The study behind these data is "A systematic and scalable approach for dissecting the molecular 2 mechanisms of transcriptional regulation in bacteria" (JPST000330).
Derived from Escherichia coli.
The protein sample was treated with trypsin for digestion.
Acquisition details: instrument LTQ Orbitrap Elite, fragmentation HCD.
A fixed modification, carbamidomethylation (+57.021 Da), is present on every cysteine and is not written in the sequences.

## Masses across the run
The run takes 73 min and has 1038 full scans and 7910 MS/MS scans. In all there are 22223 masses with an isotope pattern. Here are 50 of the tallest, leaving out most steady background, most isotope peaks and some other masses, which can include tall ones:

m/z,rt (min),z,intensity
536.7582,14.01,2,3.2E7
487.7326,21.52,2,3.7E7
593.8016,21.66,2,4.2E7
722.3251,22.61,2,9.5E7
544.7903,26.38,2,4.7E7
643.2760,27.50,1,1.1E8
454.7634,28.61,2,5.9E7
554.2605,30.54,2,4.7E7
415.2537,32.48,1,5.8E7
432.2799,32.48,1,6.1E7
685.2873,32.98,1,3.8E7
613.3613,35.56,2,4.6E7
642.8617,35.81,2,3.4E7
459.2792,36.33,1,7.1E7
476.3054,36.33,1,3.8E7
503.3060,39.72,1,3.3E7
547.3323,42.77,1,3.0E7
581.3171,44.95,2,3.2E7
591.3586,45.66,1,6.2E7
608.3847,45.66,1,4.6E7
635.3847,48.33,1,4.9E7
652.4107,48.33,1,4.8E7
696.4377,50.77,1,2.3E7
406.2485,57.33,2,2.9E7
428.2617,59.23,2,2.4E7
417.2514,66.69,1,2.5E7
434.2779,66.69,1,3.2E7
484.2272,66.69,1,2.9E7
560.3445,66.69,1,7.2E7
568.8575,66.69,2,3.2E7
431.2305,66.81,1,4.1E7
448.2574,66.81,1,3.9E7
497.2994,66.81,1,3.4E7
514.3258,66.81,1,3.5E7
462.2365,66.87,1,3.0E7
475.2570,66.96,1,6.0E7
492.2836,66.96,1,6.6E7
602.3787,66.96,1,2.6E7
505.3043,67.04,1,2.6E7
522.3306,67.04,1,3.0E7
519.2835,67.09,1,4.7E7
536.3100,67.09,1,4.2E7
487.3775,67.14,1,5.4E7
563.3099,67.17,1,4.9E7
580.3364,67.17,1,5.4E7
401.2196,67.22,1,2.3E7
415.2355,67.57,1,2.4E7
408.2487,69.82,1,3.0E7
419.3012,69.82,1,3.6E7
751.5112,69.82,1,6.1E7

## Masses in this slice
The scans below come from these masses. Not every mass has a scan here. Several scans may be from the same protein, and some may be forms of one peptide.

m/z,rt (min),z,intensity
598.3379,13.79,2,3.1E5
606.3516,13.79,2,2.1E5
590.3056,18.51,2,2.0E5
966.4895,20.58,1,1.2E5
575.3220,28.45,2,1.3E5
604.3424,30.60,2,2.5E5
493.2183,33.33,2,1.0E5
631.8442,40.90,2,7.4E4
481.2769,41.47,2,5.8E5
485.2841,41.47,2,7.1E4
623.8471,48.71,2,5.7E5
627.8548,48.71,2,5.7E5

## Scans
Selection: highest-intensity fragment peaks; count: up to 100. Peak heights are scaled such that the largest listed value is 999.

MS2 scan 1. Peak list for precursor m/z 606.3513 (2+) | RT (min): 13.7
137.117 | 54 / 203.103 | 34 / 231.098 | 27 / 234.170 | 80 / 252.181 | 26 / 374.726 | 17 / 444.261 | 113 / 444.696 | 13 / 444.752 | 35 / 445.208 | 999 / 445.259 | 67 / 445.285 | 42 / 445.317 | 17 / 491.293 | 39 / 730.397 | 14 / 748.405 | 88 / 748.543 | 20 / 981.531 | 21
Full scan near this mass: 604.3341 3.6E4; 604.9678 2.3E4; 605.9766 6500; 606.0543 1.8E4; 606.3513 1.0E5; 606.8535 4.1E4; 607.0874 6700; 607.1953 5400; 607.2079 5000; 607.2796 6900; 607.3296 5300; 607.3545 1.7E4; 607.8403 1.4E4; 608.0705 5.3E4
Explained peaks: 137.117 -> y1-H2O, 203.103 -> a2, 231.098 -> b2, 234.170 -> y2-H2O, 252.181 -> y2, 374.726 -> y7²⁺, 491.293 -> y9²⁺
Proposed peptide: TEPK[Label:13C(6)15N(2)]PVAQTPK[Label:13C(6)15N(2)]
Confidence in the match: moderate, 80%
Runners-up: something unlisted - very weak, 20%
Source protein: Cell division protein DamX (damX, P11557), if the peptide is right

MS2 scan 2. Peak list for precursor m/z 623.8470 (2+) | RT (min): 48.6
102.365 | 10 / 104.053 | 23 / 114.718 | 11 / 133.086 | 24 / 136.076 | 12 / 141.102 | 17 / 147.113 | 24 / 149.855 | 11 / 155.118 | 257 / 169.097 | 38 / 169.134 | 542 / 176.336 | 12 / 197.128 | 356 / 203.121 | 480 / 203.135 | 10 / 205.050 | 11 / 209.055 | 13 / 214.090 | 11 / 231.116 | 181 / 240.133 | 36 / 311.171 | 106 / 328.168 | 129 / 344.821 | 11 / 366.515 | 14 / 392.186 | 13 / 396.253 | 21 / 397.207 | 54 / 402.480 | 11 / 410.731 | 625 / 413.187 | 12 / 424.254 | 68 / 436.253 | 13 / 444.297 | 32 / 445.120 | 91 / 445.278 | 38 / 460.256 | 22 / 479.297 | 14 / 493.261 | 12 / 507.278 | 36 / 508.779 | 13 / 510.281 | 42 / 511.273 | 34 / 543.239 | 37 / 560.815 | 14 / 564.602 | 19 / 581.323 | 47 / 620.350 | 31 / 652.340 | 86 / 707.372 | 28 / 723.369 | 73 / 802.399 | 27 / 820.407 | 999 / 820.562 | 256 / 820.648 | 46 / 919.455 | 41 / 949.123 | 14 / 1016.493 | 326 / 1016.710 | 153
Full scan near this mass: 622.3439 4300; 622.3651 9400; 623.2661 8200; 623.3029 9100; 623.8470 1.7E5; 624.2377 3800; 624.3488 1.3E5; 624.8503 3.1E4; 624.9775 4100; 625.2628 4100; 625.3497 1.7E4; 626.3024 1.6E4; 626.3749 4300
Explained peaks: 104.053 -> imm M, 136.076 -> imm Y, 147.113 -> y1, 203.121 -> a2, 231.116 -> b2, 240.133 -> PAA internal, 311.171 -> PAAA internal, 328.168 -> b3, 397.207 -> y3, 410.731 -> y8²⁺, 424.254 -> PAAAL internal, 436.253 -> PVPAA internal, 460.256 -> y9²⁺, 493.261 -> y4-NH3, 510.281 -> y4, 581.323 -> y5
Proposed peptide: VMPVPAAALSYK
Confidence in the match: very strong, 99%
Runners-up: n/a
Source protein: D-alanyl-D-alanine endopeptidase (pbpG, P0AFI5)

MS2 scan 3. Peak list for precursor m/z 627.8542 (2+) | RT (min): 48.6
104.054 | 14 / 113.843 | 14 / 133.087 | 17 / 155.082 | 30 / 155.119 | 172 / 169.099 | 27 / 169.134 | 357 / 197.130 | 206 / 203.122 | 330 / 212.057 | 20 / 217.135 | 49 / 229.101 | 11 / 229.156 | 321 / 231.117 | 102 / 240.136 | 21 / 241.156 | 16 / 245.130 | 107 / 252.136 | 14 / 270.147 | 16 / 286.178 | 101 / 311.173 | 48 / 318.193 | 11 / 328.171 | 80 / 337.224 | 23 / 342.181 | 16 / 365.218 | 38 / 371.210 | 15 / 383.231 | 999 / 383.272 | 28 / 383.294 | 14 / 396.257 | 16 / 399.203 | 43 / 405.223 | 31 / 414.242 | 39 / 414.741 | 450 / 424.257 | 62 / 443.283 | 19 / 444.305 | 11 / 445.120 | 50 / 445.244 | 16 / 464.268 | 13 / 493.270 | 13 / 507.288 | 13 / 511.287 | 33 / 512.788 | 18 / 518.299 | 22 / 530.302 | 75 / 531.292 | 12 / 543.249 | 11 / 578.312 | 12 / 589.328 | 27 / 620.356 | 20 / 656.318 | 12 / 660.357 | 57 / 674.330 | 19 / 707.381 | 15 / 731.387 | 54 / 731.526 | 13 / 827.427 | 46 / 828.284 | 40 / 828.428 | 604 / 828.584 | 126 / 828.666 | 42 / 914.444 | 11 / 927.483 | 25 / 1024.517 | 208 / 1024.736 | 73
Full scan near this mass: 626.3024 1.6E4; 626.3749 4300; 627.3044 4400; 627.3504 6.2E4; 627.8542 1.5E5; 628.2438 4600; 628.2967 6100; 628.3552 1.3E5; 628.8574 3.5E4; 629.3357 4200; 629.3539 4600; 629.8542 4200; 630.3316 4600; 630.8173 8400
Relative to scan 2, the neutral mass is about 8.01 Da heavier. Recurring here: that scan's b2 and b3. Moved by the same mass, divided by the ion's charge: that scan's y3 to 405.223, y4 to 518.299, y5 to 589.328, y8²⁺ to 414.741, y9²⁺ to 464.268.
Explained peaks: 104.054 -> imm M, 203.122 -> a2, 231.117 -> b2, 240.136 -> PAA internal, 311.173 -> PAAA internal, 318.193 -> y2, 328.171 -> b3, 365.218 -> PVPA internal, 405.223 -> y3, 414.741 -> y8²⁺, 424.257 -> PAAAL internal, 464.268 -> y9²⁺, 507.288 -> PVPAAA internal, 511.287 -> PAAALS internal, 512.788 -> y10²⁺, 518.299 -> y4, 578.312 -> y11²⁺, 589.328 -> y5, 660.357 -> y6, 731.387 -> y7, 828.428 -> y8
Proposed peptide: VMPVPAAALSYK[Label:13C(6)15N(2)]
Confidence in the match: very strong, 99%
Runners-up: n/a
Source protein: D-alanyl-D-alanine endopeptidase (pbpG, P0AFI5)

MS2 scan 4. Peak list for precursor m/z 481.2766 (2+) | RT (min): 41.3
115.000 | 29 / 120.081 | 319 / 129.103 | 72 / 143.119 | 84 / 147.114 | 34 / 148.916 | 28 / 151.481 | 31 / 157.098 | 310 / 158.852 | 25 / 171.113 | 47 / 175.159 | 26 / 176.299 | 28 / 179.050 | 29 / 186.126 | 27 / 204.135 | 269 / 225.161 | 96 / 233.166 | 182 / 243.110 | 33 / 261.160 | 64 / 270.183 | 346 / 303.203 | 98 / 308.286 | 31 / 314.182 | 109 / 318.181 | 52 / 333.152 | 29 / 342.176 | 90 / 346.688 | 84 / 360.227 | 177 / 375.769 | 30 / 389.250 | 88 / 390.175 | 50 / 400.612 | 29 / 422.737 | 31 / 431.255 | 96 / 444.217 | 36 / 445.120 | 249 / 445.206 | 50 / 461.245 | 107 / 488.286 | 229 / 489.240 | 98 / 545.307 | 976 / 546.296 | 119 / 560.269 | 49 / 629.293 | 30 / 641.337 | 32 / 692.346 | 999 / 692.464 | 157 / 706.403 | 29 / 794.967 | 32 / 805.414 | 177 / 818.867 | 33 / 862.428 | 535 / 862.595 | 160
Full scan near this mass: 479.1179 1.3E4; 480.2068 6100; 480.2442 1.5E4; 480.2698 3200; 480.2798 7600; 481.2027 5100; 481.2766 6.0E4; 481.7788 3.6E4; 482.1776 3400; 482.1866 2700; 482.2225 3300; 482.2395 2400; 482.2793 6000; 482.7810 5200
Explained peaks: 120.081 -> imm F, 129.103 -> a2, 143.119 -> GL-CO internal, 147.114 -> y1, 157.098 -> b2, 171.113 -> GL internal, 186.126 -> y2-H2O, 204.135 -> y2, 233.166 -> LF-CO internal, 243.110 -> GGAG internal, 261.160 -> LF internal, 270.183 -> b3, 303.203 -> y3, 318.181 -> GLF internal, 333.152 -> FGGA internal, 346.688 -> y8²⁺, 360.227 -> y4, 431.255 -> y5, 488.286 -> y6, 545.307 -> y7, 641.337 -> b8-H2O
Proposed peptide: VGLFGGAGVGK
Confidence in the match: very strong, 99%
Runners-up: n/a
Source protein: ATP synthase subunit beta (atpD, P0ABB6)

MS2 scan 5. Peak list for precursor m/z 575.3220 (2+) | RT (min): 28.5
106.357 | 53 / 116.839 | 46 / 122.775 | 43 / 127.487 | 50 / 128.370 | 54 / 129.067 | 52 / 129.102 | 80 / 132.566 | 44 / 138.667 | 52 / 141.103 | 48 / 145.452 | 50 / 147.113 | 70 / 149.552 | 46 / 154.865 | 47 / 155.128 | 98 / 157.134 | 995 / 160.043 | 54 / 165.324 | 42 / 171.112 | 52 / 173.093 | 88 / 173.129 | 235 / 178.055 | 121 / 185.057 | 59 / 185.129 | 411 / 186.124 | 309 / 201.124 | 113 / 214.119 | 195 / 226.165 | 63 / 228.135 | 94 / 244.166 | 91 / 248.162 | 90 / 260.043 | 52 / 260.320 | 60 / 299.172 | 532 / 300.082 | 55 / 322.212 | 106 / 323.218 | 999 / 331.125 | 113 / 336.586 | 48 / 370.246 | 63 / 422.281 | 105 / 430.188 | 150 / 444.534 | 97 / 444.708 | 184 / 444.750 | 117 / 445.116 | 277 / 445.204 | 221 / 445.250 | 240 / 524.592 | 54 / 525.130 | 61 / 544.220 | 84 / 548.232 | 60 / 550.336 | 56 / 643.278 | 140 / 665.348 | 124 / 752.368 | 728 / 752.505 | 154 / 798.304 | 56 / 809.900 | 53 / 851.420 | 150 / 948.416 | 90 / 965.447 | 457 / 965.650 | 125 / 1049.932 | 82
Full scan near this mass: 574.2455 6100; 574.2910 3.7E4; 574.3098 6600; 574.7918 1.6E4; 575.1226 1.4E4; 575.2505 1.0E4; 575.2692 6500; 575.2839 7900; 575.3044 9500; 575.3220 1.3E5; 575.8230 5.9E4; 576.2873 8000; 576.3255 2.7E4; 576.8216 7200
Explained peaks: 155.128 -> y1, 157.134 -> a2, 185.129 -> b2, 226.165 -> y2, 299.172 -> b3, 323.218 -> y3, 331.125 -> SDQ internal, 422.281 -> y4, 430.188 -> VSDQ internal, 550.336 -> y5
Proposed peptide: AINVSDQVPAK[Label:13C(6)15N(2)]
Confidence in the match: very strong, 99%
Runners-up: n/a
Source protein: Bifunctional chorismate mutase/prephenate dehydratase (pheA, P0A9J9)

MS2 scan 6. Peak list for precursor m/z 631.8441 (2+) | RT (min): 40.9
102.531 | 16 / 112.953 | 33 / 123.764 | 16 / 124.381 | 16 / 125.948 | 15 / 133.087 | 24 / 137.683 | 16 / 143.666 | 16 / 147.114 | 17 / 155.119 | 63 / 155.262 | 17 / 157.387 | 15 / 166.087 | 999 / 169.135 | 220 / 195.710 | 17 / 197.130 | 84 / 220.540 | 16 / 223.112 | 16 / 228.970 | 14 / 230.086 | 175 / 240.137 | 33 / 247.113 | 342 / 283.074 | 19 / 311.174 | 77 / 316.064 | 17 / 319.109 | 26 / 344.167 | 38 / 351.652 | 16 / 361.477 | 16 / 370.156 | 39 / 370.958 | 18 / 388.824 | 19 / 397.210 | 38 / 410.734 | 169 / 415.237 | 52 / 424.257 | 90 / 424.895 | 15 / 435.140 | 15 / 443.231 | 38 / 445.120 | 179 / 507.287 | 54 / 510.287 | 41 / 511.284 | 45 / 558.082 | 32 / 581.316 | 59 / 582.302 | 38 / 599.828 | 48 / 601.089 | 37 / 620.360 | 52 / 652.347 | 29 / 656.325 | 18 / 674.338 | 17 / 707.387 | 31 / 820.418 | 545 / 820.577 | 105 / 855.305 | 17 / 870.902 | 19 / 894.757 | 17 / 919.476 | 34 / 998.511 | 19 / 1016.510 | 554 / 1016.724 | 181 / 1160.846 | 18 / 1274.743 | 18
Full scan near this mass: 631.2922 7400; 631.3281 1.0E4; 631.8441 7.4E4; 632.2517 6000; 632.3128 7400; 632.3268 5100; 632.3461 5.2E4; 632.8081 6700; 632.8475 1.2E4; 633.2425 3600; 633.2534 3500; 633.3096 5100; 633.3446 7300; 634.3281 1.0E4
Relative to scan 2, the neutral mass is about 15.99 Da heavier. Shared peaks include that scan's y1, y3, y4, y5 and y8²⁺. Moved by the same mass: that scan's b2 to 247.113, b3 to 344.167.
Explained peaks: 147.114 -> y1, 247.113 -> b2, 344.167 -> b3, 397.210 -> y3, 410.734 -> y8²⁺, 415.237 -> a4, 443.231 -> b4, 510.287 -> y4, 581.316 -> y5, 582.302 -> y11²⁺, 652.347 -> y6
Proposed peptide: VM[Oxidation]PVPAAALSYK
Confidence in the match: very strong, 99%
Runners-up: n/a
Source protein: D-alanyl-D-alanine endopeptidase (pbpG, P0AFI5)

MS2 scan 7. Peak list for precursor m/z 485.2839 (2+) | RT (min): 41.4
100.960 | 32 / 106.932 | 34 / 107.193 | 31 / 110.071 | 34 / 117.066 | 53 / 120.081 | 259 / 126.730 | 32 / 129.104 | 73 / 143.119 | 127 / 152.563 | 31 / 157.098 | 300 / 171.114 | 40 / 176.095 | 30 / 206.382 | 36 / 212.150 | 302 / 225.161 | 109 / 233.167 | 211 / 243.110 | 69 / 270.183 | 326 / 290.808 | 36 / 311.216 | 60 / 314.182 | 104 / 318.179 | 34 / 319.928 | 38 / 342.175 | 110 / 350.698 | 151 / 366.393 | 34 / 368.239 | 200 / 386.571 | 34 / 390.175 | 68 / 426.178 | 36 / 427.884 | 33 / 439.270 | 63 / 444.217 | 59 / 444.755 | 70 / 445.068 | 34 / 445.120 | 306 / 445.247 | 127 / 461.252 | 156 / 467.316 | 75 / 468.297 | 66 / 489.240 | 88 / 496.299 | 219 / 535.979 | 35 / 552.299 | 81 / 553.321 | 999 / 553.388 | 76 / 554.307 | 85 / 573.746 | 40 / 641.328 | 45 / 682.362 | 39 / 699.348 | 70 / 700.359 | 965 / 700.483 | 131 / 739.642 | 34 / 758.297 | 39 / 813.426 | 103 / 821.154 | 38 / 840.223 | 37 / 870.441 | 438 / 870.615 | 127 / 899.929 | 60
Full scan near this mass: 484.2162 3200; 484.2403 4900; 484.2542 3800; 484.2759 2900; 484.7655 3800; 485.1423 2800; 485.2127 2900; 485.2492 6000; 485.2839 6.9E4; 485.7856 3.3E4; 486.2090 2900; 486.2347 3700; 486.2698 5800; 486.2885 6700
Relative to scan 4, the neutral mass is about 8.01 Da heavier. Shared peaks include scan 4's b2 and b3. Moved by the same mass: scan 4's y2 to 212.150, y3 to 311.216, y4 to 368.239, y6 to 496.299, y7 to 553.321.
Explained peaks: 120.081 -> imm F, 129.104 -> a2, 157.098 -> b2, 212.150 -> y2, 243.110 -> GGAG internal, 270.183 -> b3, 311.216 -> y3, 318.179 -> GLF internal, 350.698 -> y8²⁺, 368.239 -> y4, 496.299 -> y6, 553.321 -> y7
Proposed peptide: VGLFGGAGVGK[Label:13C(6)15N(2)]
Confidence in the match: very strong, 99%
Runners-up: n/a
Source protein: ATP synthase subunit beta (atpD, P0ABB6)

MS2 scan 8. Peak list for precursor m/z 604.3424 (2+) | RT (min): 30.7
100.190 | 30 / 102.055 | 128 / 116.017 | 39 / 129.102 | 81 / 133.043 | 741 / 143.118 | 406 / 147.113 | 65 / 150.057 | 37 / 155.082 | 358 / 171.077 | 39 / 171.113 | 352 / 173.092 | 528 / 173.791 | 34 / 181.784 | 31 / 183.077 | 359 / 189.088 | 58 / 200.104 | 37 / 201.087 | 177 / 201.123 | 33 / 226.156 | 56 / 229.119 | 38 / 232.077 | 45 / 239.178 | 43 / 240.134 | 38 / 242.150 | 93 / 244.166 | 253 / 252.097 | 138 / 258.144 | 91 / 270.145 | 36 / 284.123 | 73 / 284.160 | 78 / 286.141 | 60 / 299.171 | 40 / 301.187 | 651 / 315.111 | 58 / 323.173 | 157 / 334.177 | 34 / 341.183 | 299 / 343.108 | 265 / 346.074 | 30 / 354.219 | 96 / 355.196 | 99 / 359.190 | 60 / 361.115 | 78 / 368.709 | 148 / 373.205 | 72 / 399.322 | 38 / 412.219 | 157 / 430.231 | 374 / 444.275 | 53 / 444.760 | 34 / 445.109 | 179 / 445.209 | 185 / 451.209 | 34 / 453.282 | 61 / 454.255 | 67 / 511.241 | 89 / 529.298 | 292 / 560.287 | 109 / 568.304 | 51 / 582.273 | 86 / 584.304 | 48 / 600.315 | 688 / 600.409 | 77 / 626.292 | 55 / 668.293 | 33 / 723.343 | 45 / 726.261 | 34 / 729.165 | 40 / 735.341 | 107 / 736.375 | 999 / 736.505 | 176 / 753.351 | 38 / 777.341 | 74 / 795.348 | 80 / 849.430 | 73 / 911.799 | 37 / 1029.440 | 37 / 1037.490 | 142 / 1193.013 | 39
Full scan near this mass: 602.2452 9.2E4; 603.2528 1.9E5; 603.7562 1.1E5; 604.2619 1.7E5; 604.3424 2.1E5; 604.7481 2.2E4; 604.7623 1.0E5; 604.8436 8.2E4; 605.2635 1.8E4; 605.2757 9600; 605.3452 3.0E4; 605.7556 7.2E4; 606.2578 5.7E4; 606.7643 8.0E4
Explained peaks: 143.118 -> a2, 171.113 -> b2, 226.156 -> y2, 240.134 -> b3-H2O, 258.144 -> b3, 341.183 -> b4-H2O, 354.219 -> y3, 359.190 -> b4, 368.709 -> y7²⁺, 453.282 -> y4, 454.255 -> b5-H2O, 560.287 -> y11-NH3²⁺, 568.304 -> y5, 736.375 -> y7
Proposed peptide: AVSTLPADVQAK[Label:13C(6)15N(2)]
Confidence in the match: strong, 95%
Runners-up: n/a
Source protein: Cell division protein DamX (damX, P11557)

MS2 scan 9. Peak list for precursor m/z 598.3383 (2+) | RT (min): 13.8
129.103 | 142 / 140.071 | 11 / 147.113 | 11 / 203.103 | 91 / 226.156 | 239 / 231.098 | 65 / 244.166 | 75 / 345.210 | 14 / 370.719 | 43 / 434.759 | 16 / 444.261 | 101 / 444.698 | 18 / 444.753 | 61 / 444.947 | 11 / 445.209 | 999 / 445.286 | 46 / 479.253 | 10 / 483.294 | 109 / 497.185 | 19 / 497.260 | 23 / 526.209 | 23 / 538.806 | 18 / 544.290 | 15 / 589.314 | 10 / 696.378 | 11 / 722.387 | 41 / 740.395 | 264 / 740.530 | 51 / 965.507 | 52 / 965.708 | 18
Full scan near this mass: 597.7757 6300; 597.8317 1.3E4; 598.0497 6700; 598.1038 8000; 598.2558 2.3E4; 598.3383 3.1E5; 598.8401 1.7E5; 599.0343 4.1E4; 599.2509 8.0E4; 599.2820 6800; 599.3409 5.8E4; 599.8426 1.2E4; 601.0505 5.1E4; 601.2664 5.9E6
Explained peaks: 129.103 -> y1-H2O, 147.113 -> y1, 203.103 -> a2, 226.156 -> y2-H2O, 231.098 -> b2, 244.166 -> y2, 345.210 -> y3, 370.719 -> y7²⁺, 483.294 -> y9²⁺, 538.806 -> y10-H2O²⁺
Proposed peptide: TEPKPVAQTPK
Confidence in the match: very strong, 99%
Runners-up: n/a
Source protein: Cell division protein DamX (damX, P11557)

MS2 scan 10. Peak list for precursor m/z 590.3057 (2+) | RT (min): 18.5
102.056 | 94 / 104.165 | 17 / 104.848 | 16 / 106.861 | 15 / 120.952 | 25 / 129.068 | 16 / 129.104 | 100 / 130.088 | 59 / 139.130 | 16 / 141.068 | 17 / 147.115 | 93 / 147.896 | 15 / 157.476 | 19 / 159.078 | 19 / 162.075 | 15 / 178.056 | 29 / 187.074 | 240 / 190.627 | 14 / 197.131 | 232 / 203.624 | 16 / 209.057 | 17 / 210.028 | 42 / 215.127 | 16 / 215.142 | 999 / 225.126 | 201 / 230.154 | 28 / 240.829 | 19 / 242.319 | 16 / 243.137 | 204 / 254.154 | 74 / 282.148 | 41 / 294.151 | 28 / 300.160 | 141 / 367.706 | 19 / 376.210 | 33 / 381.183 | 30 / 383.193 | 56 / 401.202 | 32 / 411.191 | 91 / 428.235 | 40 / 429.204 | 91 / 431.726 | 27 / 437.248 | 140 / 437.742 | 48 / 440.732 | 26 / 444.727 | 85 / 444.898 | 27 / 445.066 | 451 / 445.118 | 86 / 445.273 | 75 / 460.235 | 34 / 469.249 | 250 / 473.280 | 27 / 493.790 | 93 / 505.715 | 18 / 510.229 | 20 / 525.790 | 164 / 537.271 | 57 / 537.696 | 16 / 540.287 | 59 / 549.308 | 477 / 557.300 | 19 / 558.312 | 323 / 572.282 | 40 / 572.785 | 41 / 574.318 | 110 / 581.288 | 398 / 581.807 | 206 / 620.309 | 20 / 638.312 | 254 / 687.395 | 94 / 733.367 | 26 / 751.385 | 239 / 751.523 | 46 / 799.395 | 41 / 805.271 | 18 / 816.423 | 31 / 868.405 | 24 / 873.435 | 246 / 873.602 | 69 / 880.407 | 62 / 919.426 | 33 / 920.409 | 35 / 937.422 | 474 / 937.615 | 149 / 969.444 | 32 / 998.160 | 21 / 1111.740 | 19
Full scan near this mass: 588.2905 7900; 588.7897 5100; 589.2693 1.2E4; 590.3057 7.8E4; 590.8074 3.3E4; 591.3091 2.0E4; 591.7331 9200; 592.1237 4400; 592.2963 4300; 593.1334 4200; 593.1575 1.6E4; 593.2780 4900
Explained peaks: 102.056 -> a1, 129.104 -> y1-H2O, 130.088 -> y1-NH3, 147.115 -> y1, 159.078 -> GE-CO internal, 187.074 -> GE internal, 215.142 -> a2, 225.126 -> b2-H2O, 230.154 -> y2-CH4SO, 243.137 -> b2, 282.148 -> b3-H2O, 294.151 -> y2, 300.160 -> b3, 367.706 -> y6-NH3²⁺, 376.210 -> y6²⁺, 381.183 -> y3, 401.202 -> a4, 411.191 -> b4-H2O, 429.204 -> b4, 431.726 -> y7-H2O²⁺, 437.248 -> y8-CH4SO²⁺, 440.732 -> y7²⁺, 460.235 -> y8-H2O²⁺, 469.249 -> y8²⁺, 473.280 -> y4-CH4SO, 493.790 -> y9-CH4SO²⁺, 525.790 -> y9²⁺, 537.271 -> y4, 558.312 -> p-CH4SO²⁺, 581.288 -> p-H2O²⁺, 581.807 -> p-NH3²⁺, 620.309 -> y5-H2O, 638.312 -> y5
Proposed peptide: ELGEITRSM[Oxidation]K
Confidence in the match: very strong, 99%
Runners-up: n/a
Source protein: Bifunctional chorismate mutase/prephenate dehydratase (pheA, P0A9J9)

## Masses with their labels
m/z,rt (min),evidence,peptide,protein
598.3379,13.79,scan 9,TEPKPVAQTPK,damX
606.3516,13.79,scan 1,TEPK[Label:13C(6)15N(2)]PVAQTPK[Label:13C(6)15N(2)] (uncertain),"damX, if the peptide is right"
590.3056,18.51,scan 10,ELGEITRSM[Oxidation]K,pheA
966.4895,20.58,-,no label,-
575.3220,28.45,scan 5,AINVSDQVPAK[Label:13C(6)15N(2)],pheA
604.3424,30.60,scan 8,AVSTLPADVQAK[Label:13C(6)15N(2)],damX
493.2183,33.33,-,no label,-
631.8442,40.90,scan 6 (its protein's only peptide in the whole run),VM[Oxidation]PVPAAALSYK,pbpG (rests on one peptide)
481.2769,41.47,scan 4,VGLFGGAGVGK,atpD
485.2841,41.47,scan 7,VGLFGGAGVGK[Label:13C(6)15N(2)],atpD
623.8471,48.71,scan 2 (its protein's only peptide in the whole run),VMPVPAAALSYK,pbpG (rests on one peptide)
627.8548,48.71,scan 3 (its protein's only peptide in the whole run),VMPVPAAALSYK[Label:13C(6)15N(2)],pbpG (rests on one peptide)

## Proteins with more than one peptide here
- Scans 5 and 10: 2 peptides of Bifunctional chorismate mutase/prephenate dehydratase (pheA, P0A9J9). These scans cover residues 287-297 and 361-370 of its 386 residues.
- Scans 8 and 9: 2 peptides of Cell division protein DamX (damX, P11557). These scans cover residues 274-284 and 402-413 of its 428 residues. Scan 1 may belong here too.